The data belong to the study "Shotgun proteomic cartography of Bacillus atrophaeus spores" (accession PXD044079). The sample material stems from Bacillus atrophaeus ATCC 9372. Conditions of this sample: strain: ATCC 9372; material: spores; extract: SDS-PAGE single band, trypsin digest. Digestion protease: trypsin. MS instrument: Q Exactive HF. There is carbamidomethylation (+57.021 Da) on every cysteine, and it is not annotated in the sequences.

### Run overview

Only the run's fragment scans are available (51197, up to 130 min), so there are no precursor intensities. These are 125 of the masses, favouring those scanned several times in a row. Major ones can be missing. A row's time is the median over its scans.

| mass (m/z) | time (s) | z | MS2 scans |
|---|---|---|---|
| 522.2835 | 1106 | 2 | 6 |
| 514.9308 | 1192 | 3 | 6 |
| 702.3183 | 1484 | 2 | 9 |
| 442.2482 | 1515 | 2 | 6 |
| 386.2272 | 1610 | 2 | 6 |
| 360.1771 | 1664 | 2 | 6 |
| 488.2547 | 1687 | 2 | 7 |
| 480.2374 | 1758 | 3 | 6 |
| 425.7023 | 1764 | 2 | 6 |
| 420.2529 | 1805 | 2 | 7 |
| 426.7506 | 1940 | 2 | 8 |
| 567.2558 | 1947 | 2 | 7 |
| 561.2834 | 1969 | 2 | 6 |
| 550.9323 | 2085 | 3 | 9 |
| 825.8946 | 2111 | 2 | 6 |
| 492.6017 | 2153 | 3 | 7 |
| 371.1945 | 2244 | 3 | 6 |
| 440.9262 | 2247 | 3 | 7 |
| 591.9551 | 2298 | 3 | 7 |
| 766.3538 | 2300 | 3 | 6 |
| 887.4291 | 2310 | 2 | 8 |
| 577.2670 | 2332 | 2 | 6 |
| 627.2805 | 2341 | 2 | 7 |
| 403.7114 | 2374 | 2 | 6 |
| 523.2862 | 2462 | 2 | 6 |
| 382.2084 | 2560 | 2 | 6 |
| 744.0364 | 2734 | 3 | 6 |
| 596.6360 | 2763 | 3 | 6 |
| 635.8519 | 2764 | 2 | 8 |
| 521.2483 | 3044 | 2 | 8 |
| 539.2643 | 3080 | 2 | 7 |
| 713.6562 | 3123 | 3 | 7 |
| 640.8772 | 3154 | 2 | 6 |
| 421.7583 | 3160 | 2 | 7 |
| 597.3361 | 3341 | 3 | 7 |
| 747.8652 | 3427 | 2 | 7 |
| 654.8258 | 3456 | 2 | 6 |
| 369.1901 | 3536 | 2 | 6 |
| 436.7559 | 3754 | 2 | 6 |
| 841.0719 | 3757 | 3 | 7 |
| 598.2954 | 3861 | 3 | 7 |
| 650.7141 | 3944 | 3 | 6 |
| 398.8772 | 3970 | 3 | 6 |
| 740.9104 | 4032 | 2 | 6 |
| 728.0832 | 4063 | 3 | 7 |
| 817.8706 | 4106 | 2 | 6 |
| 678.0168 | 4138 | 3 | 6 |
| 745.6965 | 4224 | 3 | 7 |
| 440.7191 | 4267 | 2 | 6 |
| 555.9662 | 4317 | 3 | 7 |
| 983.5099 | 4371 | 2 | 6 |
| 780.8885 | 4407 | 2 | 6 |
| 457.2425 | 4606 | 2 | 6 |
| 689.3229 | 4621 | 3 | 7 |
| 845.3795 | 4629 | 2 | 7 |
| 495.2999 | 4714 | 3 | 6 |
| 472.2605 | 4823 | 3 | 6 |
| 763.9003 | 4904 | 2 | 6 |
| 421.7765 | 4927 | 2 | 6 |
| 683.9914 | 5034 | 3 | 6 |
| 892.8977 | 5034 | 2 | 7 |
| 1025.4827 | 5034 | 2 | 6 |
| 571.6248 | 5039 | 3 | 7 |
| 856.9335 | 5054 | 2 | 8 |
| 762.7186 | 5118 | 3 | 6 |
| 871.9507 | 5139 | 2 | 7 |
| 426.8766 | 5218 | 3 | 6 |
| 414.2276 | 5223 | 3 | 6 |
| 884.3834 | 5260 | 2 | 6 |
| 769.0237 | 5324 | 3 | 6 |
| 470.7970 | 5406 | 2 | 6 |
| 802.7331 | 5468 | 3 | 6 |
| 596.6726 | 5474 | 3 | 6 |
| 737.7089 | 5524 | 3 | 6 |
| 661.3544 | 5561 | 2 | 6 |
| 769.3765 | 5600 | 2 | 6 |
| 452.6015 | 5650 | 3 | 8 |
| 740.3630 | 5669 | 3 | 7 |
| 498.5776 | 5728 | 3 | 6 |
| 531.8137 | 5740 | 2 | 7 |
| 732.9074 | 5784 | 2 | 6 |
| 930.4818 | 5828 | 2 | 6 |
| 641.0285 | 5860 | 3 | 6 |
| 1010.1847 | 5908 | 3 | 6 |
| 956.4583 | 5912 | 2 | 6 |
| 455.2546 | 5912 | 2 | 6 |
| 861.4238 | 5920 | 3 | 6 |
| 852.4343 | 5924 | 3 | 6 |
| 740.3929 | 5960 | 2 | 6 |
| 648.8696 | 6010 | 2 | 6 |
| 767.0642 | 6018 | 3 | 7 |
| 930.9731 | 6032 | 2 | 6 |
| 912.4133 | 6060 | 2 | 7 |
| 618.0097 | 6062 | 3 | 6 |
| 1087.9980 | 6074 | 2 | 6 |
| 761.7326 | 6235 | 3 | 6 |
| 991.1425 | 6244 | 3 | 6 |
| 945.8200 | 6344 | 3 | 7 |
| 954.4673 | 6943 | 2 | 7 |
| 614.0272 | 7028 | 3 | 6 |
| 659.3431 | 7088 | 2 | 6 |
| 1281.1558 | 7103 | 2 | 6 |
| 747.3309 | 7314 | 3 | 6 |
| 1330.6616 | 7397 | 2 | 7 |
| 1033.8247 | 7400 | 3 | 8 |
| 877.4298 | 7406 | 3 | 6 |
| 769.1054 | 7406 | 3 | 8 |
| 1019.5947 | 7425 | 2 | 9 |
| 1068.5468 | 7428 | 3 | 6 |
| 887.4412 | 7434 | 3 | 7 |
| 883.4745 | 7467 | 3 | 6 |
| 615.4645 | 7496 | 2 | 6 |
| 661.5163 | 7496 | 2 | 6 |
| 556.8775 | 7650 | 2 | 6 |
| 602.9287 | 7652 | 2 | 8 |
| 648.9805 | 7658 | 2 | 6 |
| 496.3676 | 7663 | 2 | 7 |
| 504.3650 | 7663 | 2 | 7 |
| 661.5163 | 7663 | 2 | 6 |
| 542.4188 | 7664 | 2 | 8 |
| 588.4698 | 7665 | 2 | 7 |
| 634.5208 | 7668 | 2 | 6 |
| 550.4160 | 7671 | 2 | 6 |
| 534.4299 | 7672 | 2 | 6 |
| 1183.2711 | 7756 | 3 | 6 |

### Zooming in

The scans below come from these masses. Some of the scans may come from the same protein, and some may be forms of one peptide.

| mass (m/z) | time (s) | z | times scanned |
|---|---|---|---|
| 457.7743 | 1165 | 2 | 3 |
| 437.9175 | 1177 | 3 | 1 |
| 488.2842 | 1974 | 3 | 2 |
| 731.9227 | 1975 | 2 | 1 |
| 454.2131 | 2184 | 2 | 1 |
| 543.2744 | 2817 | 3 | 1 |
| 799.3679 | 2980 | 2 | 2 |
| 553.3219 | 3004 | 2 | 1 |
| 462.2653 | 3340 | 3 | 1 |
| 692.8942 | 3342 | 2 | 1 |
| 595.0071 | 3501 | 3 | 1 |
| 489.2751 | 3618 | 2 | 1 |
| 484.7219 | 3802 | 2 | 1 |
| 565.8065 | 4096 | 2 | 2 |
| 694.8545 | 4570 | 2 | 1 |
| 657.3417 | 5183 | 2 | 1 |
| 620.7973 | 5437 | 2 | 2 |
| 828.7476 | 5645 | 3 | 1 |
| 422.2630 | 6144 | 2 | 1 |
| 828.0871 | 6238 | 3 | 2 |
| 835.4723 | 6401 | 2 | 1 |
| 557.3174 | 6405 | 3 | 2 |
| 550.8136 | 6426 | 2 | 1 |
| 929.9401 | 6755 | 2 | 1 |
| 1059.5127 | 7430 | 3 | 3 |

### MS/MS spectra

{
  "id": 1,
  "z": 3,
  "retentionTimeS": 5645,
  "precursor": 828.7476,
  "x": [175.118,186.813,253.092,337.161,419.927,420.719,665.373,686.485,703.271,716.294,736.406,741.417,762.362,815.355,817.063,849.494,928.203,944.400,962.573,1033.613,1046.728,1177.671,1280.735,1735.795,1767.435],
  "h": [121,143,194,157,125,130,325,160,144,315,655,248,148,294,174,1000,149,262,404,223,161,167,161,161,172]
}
Annotated peaks:
y5	665.373
y6	736.406
y7	849.494
y8	962.573
y9	1033.613
y11	1177.671
b3	337.161
b6	716.294
b7	815.355
b8	944.400
internal HD	253.092
Match: AQHDTYVEFDTGSAILAFNTRK
Match probability: 90%

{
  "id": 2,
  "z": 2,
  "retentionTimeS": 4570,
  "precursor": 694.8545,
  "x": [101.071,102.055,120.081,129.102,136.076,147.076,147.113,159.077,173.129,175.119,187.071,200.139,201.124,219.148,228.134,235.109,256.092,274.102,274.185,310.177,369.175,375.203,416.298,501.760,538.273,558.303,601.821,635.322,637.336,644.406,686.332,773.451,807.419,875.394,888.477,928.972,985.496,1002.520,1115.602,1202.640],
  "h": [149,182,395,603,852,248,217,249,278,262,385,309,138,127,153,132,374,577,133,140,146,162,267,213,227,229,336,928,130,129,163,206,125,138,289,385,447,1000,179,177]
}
Annotated peaks:
y1	175.119
y3	416.298
y5	644.406
y6	773.451
y7	888.477
y8	1002.520
y8^2	501.760
y9	1115.602
y9^2	558.303
y10	1202.640
y10^2	601.821
y11^2	637.336
b2	187.071
b3	274.102
y8-17	985.496
b3-18	256.092
b4-18	369.175
a2	159.077
precursor-17^2	686.332
internal SI-28	173.129
internal IN-28	200.139
internal SI	201.124
internal IN	228.134
Imm-E	102.055
Match: DASINDEIDKLR
Match probability: 99%

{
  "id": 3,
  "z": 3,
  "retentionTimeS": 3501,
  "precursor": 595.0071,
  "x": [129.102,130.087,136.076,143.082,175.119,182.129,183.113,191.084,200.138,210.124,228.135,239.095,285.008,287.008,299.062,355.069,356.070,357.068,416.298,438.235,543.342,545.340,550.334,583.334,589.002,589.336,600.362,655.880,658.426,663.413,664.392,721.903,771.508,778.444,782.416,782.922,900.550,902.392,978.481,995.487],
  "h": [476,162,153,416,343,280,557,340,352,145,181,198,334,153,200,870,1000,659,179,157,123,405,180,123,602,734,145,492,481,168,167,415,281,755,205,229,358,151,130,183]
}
Annotated peaks:
y1	175.119
y3	416.298
y4	545.340
y5	658.426
y6	771.508
y7	900.550
y9^2	543.342
y10^2	600.362
y11^2	664.392
y12^2	721.903
y13^2	778.444
b2	228.135
y11-17^2	655.880
b2-18	210.124
b4-18	438.235
b9-17	995.487
a2	200.138
precursor-18^3	589.002
precursor-17^3	589.336
Match: QVLDQNGKEILEIKR
Match probability: 99%

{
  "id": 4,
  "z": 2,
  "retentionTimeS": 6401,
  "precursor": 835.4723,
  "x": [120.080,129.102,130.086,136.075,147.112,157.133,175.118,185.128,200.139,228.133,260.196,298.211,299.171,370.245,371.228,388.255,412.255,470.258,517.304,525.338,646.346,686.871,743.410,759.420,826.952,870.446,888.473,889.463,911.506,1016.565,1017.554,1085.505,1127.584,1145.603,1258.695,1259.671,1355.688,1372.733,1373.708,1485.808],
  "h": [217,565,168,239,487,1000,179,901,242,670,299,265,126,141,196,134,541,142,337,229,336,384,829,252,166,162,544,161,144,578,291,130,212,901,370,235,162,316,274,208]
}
Annotated peaks:
y1	147.112
y2	260.196
y3	388.255
y4	517.304
y5	646.346
y6	759.420
y7	888.473
y8	1016.565
y9	1145.603
y10	1258.695
y11	1372.733
y11^2	686.871
y12	1485.808
y12^2	743.410
b2	185.128
b3	298.211
b4	412.255
b5	525.338
b8	911.506
y1-18	129.102
y1-17	130.086
y3-18	370.245
y3-17	371.228
y7-18	870.446
y9-18	1127.584
y11-17	1355.688
a2	157.133
precursor-17^2	826.952
internal LN-28	200.139
internal LN	228.133
internal LNIE	470.258
Match: AILNIEKELEEQLK
Match probability: 99%

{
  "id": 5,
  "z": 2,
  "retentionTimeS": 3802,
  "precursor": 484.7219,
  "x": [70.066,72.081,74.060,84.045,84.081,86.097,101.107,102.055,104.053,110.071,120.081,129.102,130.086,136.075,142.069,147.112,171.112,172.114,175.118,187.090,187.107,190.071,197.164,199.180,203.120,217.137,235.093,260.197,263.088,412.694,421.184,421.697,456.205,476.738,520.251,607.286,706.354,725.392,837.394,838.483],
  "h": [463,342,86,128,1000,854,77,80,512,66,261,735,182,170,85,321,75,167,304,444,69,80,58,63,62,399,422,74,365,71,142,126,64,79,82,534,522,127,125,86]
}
Annotated peaks:
y1	175.118
y3	421.184
y4	520.251
y5	607.286
y6	706.354
y7	837.394
b2	263.088
a2	235.093
Imm-V	72.081
Imm-M	104.053
Match: MMVSVMDR
Match probability: 99%

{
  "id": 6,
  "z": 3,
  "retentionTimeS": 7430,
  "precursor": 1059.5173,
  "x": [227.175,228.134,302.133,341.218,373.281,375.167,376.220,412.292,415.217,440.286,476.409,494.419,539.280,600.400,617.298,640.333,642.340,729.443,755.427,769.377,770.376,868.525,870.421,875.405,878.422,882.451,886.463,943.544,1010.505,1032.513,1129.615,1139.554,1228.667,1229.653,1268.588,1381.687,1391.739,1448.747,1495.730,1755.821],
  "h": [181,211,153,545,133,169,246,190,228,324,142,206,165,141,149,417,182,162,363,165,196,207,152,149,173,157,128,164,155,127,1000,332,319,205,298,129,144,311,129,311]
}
Annotated peaks: no ion series assigned
Match: no confident match

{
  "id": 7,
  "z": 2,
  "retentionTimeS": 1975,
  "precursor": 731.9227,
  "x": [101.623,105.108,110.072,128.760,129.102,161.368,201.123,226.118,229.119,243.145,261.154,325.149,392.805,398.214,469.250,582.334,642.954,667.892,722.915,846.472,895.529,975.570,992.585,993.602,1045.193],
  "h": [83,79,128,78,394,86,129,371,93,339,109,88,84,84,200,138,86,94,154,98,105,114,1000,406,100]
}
Annotated peaks:
y2	261.154
y3	398.214
y4	469.250
y5	582.334
y8	895.529
y9	992.585
b2	229.119
y1-18	129.102
y2-18	243.145
y9-17	975.570
b3-18	325.149
a2	201.123
precursor-18^2	722.915
Imm-H	110.072
Match: EVNKPTLVIAHNK
Match probability: 99%

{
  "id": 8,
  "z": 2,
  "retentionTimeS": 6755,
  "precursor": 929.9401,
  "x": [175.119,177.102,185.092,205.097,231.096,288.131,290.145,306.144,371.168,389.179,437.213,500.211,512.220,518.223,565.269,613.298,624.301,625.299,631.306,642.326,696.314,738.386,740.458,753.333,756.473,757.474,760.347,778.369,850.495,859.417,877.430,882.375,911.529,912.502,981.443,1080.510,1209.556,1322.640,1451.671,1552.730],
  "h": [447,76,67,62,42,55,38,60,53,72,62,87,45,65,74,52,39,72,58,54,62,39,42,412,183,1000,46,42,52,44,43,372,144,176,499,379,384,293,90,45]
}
Annotated peaks: no ion series assigned
Match: none found
Several fragments fit a peptide of similar m/z: GFTTELEVVEGMQFDR/2 at m/z 929.44, with y1 175.119, b2 205.097, y2 290.145, b3 306.144, y3 437.213, y4 565.269, y5 696.314, y6 753.333, b8 877.430, y7 882.375, y8 981.443, y9 1080.510, y10 1209.556, y11 1322.640, y13 1552.730

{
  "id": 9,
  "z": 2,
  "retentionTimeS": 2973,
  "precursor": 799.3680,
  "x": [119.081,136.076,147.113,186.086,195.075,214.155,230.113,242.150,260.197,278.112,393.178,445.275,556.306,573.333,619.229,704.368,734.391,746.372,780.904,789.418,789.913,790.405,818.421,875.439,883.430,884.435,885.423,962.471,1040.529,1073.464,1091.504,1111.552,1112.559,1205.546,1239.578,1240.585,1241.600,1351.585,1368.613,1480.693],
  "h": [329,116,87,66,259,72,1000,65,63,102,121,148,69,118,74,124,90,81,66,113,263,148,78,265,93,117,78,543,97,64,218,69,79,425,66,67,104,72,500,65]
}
Annotated peaks:
y1	147.113
y2	260.197
y4	445.275
y5	573.333
y6	704.368
y7	818.421
y8	875.439
y9	962.471
y10	1091.504
y11	1205.546
y12	1368.613
b2	230.113
b3	393.178
y5-17	556.306
y12-17	1351.585
b5-17	619.229
internal NA	186.086
internal YN	278.112
Imm-Y	136.076
Match: TQYNESGNMQNALK
Match probability: 99%

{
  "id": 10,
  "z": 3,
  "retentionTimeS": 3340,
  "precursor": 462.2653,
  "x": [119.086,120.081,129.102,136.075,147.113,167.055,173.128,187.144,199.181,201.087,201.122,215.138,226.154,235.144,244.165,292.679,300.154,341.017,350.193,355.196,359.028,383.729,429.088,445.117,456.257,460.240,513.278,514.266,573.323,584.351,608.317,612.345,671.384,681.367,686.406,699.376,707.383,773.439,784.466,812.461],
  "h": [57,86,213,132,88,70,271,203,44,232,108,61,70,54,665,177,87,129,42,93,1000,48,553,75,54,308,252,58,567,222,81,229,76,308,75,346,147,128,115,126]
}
Annotated peaks:
y1	147.113
y2	244.165
y4	460.240
y5	573.323
y6	686.406
y7	773.439
b4	456.257
b5	513.278
b6	612.345
b7	699.376
b7^2	350.193
b8	812.461
y1-18	129.102
y2-18	226.154
y3-18	355.196
b7-18	681.367
a6	584.351
a7	671.384
a8	784.466
internal SI-28	173.128
internal SI	201.122
Match: LRGEGVSILSEPK
Match probability: 99%

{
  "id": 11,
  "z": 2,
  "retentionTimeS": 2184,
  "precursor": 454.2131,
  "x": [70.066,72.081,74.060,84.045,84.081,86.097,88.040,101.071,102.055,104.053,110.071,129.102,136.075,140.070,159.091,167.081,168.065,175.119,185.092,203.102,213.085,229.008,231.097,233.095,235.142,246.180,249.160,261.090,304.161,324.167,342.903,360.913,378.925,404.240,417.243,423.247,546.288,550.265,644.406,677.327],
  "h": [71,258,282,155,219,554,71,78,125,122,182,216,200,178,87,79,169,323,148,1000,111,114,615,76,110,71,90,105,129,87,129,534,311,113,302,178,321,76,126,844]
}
Annotated peaks:
y1	175.119
y2	304.161
y3	417.243
y4	546.288
y5	677.327
b2	231.097
b2-18	213.085
a1	74.060
a2	203.102
internal EM-28	233.095
internal EM	261.090
Imm-E-18	84.045
Imm-L/I	86.097
Imm-E	102.055
Imm-M	104.053
Match: TEMEIER
Match probability: 99%

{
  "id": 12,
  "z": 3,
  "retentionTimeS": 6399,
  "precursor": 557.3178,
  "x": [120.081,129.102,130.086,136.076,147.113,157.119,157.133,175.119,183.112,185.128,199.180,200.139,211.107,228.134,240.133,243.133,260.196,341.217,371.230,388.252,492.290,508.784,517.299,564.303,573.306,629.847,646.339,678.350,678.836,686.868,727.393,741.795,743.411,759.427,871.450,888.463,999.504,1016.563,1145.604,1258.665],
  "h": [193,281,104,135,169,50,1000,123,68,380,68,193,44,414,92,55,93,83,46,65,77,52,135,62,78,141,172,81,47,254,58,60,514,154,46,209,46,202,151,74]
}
The same neutral mass as scan 4, at another charge and at about the same time. The peaks in common include scan 4's y4, y5, y6, y7, y8, y9, y11^2 and y12^2.
Annotated peaks:
y1	147.113
y2	260.196
y3	388.252
y4	517.299
y5	646.339
y6	759.427
y7	888.463
y8	1016.563
y8^2	508.784
y9	1145.604
y9^2	573.306
y10^2	629.847
y11^2	686.868
y12^2	743.411
b2	185.128
y1-18	129.102
y1-17	130.086
y3-17	371.230
y9-18^2	564.303
y11-17^2	678.350
a2	157.133
internal LN-28	200.139
internal LN	228.134
internal IE	243.133
internal ILN	341.217
Match: AILNIEKELEEQLK
Match probability: 99%

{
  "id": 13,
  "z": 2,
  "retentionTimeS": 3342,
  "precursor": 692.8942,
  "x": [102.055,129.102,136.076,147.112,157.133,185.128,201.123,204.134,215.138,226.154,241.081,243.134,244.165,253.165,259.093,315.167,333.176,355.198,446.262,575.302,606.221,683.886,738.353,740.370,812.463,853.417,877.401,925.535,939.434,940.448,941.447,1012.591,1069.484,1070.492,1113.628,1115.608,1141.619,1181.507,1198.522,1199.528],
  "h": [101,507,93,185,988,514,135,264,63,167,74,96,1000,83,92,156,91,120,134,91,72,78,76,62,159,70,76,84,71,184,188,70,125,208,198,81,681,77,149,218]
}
Same neutral mass as scan 10, at another charge and at about the same time. The peaks in common include scan 10's b8, y1 and y2.
Annotated peaks:
y1	147.112
y2	244.165
b8	812.463
b11	1141.619
y1-18	129.102
y2-18	226.154
y3-18	355.198
b2-17	253.165
a11	1113.628
precursor-18^2	683.886
Imm-E	102.055
Match: LRGEGVSILSEPK
Match probability: 99%
Looks chimeric with: ALEESNYELEGK/2 at m/z 691.33, with b2 185.128, y2 204.134, y3 333.176, y4 446.262, y5 575.302, y8 939.434

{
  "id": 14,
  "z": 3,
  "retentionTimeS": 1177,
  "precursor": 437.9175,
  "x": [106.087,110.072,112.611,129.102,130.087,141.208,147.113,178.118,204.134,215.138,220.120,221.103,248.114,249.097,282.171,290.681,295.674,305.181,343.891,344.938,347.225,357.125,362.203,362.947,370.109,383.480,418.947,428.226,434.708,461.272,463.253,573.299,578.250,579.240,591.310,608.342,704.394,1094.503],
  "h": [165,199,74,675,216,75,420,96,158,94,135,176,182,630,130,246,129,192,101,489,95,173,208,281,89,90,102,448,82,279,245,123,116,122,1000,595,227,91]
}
Annotated peaks:
y1	147.113
y2	204.134
y3	305.181
y4	362.203
y5	463.253
y7	591.310
y8	704.394
y1-18	129.102
y1-17	130.087
y7-18	573.299
b5-18^2	295.674
internal TL	215.138
Imm-H	110.072
Match: KHQTLLGATGTGK
Match probability: 99%

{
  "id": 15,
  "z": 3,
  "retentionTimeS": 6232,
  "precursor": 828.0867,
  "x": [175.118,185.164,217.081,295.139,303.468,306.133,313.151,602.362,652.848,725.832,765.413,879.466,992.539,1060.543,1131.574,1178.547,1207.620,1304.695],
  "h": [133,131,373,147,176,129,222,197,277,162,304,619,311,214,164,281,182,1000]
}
Annotated peaks:
y1	175.118
y5	602.362
y6	765.413
y7	879.466
y8	992.539
y10	1207.620
y11	1304.695
y11^2	652.848
b2	217.081
b10	1178.547
internal PSQ-18	295.139
internal PSQ	313.151
Match: SEIADKFQCVPSQINYVINTR
Match probability: 90%

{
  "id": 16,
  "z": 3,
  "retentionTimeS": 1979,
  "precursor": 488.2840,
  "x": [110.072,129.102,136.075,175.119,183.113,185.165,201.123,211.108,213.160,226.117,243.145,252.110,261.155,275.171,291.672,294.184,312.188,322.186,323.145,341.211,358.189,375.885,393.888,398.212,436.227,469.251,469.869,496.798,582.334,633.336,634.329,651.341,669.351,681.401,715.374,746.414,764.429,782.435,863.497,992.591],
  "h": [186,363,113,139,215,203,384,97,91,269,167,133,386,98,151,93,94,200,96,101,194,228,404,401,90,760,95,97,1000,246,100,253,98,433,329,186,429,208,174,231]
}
The same neutral mass as scan 7, in a different charge state and at about the same time. Shared peaks include scan 7's y2, y3, y4, y5 and y9.
Annotated peaks:
y2	261.155
y3	398.212
y4	469.251
y5	582.334
y5^2	291.672
y6	681.401
y6^2	341.211
y9	992.591
y9^2	496.798
b6	669.351
b7	782.435
y1-18	129.102
y2-18	243.145
b2-18	211.108
b6-18	651.341
b7-18	764.429
b8-18	863.497
a2	201.123
internal LV-28	185.165
internal LV	213.160
internal HN	252.110
internal PTL	312.188
internal IAH	322.186
internal AHN	323.145
internal IAHN	436.227
Imm-H	110.072
Match: EVNKPTLVIAHNK
Match probability: 99%

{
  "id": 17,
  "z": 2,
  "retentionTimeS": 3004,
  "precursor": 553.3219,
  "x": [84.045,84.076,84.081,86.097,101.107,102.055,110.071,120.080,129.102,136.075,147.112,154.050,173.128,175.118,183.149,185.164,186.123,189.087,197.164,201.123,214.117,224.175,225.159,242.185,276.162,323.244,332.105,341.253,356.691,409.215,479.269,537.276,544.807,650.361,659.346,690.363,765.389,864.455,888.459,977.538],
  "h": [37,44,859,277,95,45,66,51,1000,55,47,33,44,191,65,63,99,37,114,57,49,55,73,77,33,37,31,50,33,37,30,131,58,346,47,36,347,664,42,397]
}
Annotated peaks:
y1	175.118
y3	409.215
y4	537.276
y5	650.361
y6	765.389
y7	864.455
y8	977.538
b2	242.185
b3	341.253
b2-18	224.175
b2-17	225.159
b3-18	323.244
a1	101.107
precursor-17^2	544.807
Imm-Q-17	84.045
Imm-K-17	84.081
Imm-L/I	86.097
Imm-Y	136.075
Match: KLVDIQYAR
Match probability: 99%

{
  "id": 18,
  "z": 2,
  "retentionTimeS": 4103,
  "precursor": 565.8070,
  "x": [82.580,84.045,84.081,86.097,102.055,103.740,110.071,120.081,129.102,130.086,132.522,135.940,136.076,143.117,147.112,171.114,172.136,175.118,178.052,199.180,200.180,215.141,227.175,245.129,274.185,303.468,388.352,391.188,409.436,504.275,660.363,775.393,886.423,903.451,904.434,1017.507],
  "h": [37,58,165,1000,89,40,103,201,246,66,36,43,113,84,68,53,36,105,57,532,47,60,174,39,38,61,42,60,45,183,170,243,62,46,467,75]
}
Annotated peaks:
y1	175.118
y3	391.188
y4	504.275
y6	660.363
y7	775.393
y8	904.434
y9	1017.507
b2	227.175
y8-18	886.423
a2	199.180
Imm-E-18	84.045
Imm-L/I	86.097
Imm-E	102.055
Match: LLEDGVISER
Match probability: 99%

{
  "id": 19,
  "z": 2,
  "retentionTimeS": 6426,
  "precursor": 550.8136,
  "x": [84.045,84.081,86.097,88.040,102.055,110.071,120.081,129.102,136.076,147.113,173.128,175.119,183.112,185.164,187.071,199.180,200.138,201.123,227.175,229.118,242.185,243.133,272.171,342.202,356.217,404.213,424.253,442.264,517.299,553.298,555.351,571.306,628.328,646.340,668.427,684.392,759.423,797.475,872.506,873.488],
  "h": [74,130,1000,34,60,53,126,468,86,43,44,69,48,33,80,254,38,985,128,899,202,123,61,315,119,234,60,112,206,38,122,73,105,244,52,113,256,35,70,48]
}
Annotated peaks:
y4	404.213
y5	517.299
y6	646.340
y7	759.423
y8	872.506
b2	229.118
b3	342.202
y2-18	187.071
y6-18	628.328
a1	88.040
a2	201.123
internal LL-28	199.180
internal KA	200.138
internal LL	227.175
internal LK	242.185
internal LE	243.133
internal LLE	356.217
internal ELKA	442.264
Imm-E-18	84.045
Imm-K-17	84.081
Imm-L/I	86.097
Imm-E	102.055
Match: DLLLELKAEG
Match probability: 99%

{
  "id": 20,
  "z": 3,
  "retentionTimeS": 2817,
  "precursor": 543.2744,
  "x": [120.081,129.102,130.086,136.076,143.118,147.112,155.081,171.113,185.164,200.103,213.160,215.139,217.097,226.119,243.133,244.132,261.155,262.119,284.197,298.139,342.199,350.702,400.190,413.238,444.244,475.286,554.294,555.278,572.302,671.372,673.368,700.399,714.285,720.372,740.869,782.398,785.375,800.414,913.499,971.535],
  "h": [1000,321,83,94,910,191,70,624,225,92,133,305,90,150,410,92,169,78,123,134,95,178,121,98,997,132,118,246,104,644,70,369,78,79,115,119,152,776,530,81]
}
Annotated peaks:
y1	147.112
y2	261.155
y4	475.286
y6	700.399
y6^2	350.702
y13^2	740.869
b2	262.119
b6	714.285
y1-18	129.102
y1-17	130.086
y2-17	244.132
internal PQTIN	554.294
Imm-F	120.081
Match: FNEEHGITPQTINK
Match probability: 99%
Looks chimeric with: AVIEVQPAEK/2 at m/z 542.31, with b2 171.113, b3 284.197, b4 413.238, y4 444.244, y5 572.302, y6 671.372, y7 800.414, y8 913.499

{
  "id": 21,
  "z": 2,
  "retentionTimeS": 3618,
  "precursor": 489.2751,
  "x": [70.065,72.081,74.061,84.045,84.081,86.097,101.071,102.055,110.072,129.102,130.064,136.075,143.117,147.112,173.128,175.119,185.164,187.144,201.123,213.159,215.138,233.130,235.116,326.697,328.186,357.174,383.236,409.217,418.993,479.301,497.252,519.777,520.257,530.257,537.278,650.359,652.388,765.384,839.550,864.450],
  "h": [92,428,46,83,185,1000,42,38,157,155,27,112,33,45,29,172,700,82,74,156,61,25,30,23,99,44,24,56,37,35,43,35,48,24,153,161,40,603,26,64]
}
Compared with scan 17, the neutral mass is about 128.09 Da lighter. Shared peaks include that scan's y1, y3, y4, y5, y6 and y7. Moved by the same mass: that scan's b3 to 213.159 (b2 here).
Annotated peaks:
y1	175.119
y3	409.217
y4	537.278
y5	650.359
y6	765.384
y7	864.450
b2	213.159
b3	328.186
a2	185.164
internal DIQ	357.174
Imm-V	72.081
Imm-Q-17	84.045
Imm-L/I	86.097
Imm-Q	101.071
Imm-Y	136.075
Match: LVDIQYAR
Match probability: 99%

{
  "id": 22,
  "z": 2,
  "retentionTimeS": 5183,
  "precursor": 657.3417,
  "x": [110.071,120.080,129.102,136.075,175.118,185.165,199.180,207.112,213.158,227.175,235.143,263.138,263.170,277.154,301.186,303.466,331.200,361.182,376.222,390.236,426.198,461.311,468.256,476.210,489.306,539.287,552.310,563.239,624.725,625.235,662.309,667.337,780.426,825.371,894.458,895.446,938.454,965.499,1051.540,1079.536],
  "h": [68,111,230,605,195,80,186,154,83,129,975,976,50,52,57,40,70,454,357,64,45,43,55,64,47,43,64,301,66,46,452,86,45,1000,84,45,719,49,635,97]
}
Annotated peaks:
y1	175.118
y3	361.182
y4	476.210
y5	563.239
y6	662.309
y7	825.371
y8	938.454
y9	1051.540
b2	263.138
b3	376.222
b4	489.306
a2	235.143
a4	461.311
internal VI-28	185.165
internal IL-28	199.180
internal VI	213.158
internal IL	227.175
internal LY	277.154
internal ILY	390.236
Imm-Y	136.075
Match: YVILYVSDGER
Match probability: 99%

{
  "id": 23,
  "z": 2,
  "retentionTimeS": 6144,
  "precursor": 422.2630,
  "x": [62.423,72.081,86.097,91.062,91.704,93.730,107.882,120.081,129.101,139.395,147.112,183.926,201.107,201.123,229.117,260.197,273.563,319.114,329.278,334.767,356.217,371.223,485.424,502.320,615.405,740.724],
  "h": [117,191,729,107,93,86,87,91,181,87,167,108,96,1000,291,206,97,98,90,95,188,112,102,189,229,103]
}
Compared with scan 19, this peptide measures about 257.10 Da lighter. Shared peaks include scan 19's b2. Shifted by that mass: that scan's y4 to 147.112 (y1 here), y5 to 260.197 (y2 here), y7 to 502.320 (y4 here), y8 to 615.405 (y5 here).
Annotated peaks:
y1	147.112
y2	260.197
y4	502.320
y5	615.405
b2	229.117
y1-18	129.101
y3-18	371.223
a2	201.123
internal LLE	356.217
Imm-L/I	86.097
Match: DLLLELK
Match probability: 98%

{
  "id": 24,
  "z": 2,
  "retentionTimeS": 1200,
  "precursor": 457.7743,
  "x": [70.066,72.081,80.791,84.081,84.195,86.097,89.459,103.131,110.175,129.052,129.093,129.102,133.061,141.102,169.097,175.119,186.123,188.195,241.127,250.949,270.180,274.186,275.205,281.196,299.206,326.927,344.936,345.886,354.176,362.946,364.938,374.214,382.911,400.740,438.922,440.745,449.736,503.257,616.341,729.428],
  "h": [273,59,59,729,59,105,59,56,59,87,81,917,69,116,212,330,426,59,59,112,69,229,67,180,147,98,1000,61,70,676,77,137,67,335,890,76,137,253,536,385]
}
Annotated peaks:
y1	175.119
y3	374.214
y4	503.257
y5	616.341
y6	729.428
b2	186.123
b3	299.206
b2-17	169.097
b3-18	281.196
Imm-K-17	84.081
Imm-L/I	86.097
Match: GKLLEAQR
Match probability: 99%

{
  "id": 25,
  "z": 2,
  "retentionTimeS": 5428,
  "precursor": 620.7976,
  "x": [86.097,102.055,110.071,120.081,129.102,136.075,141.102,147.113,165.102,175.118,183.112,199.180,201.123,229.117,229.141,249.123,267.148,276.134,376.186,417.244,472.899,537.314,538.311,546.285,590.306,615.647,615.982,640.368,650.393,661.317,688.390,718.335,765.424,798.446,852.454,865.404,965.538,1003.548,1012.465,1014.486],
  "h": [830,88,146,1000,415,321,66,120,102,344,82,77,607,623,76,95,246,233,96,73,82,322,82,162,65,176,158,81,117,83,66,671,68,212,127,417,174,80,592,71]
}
Annotated peaks:
y1	175.118
y3	417.244
y4	546.285
y5	661.317
y6	718.335
y7	865.404
y8	1012.465
b2	229.117
b3	376.186
a2	201.123
Imm-L/I	86.097
Imm-E	102.055
Imm-F	120.081
Match: VEFFGDEIER
Match probability: 99%

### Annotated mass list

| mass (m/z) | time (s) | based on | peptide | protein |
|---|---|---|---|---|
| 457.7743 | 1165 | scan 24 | GKLLEAQR | uvrB |
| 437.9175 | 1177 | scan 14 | KHQTLLGATGTGK | uvrB |
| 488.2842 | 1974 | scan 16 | EVNKPTLVIAHNK | uvrB |
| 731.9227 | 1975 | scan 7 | EVNKPTLVIAHNK | uvrB |
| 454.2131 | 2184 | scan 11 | TEMEIER | uvrB |
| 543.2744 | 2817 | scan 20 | FNEEHGITPQTINK | uvrB |
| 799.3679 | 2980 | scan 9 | TQYNESGNMQNALK | Carboxymuconolactone decarboxylase-like domain-containing protein (A0ABN3ZCR2) |
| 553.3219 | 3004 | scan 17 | KLVDIQYAR | uvrB |
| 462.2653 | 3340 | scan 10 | LRGEGVSILSEPK | Glyoxalase family protein (A0ABM5LZS7) |
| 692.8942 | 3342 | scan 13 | LRGEGVSILSEPK | Glyoxalase family protein (A0ABM5LZS7) |
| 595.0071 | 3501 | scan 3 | QVLDQNGKEILEIKR | Transcriptional regulator CtsR (A0ABN3ZL18) |
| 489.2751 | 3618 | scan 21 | LVDIQYAR | uvrB |
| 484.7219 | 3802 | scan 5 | MMVSVMDR | Transcriptional regulator CtsR (A0ABN3ZL18) |
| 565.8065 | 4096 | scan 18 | LLEDGVISER | Transcriptional regulator CtsR (A0ABN3ZL18) |
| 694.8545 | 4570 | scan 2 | DASINDEIDKLR | uvrB |
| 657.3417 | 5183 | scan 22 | YVILYVSDGER | Glyoxalase family protein (A0ABM5LZS7) |
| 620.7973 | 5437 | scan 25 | VEFFGDEIER | uvrB |
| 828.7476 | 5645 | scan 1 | AQHDTYVEFDTGSAILAFNTRK | Glyoxalase family protein (A0ABM5LZS7) |
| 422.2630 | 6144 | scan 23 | DLLLELK | uvrB |
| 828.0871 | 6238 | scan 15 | SEIADKFQCVPSQINYVINTR | Transcriptional regulator CtsR (A0ABN3ZL18) |
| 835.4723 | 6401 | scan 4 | AILNIEKELEEQLK | uvrB |
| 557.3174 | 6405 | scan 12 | AILNIEKELEEQLK | uvrB |
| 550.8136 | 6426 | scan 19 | DLLLELKAEG | uvrB |
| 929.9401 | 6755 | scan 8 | unknown | - |
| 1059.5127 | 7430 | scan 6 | unknown | - |

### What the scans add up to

- Scans 1, 10, 13 and 22: 3 peptides of Glyoxalase family protein (BATR1942_12110, A0ABM5LZS7). These scans cover residues 7-17, 32-53 and 89-101 of its 127 residues.
- Scans 2, 4, 7, 11, 12, 14, 16, 17, 19, 20, 21, 23, 24 and 25: 12 peptides of UvrABC system protein B (uvrB, A0ABM5M1J6). These scans cover residues 33-45, 55-67, 112-123, 163-169, 175-183, 214-223, 259-272, 278-285, 577-590 and 652-661 of its 661 residues.
- Scans 3, 5, 15 and 18: 4 peptides of Transcriptional regulator CtsR (BATR1942_19025, A0ABN3ZL18). These scans cover residues 15-50, 106-115 and 119-126 of its 154 residues.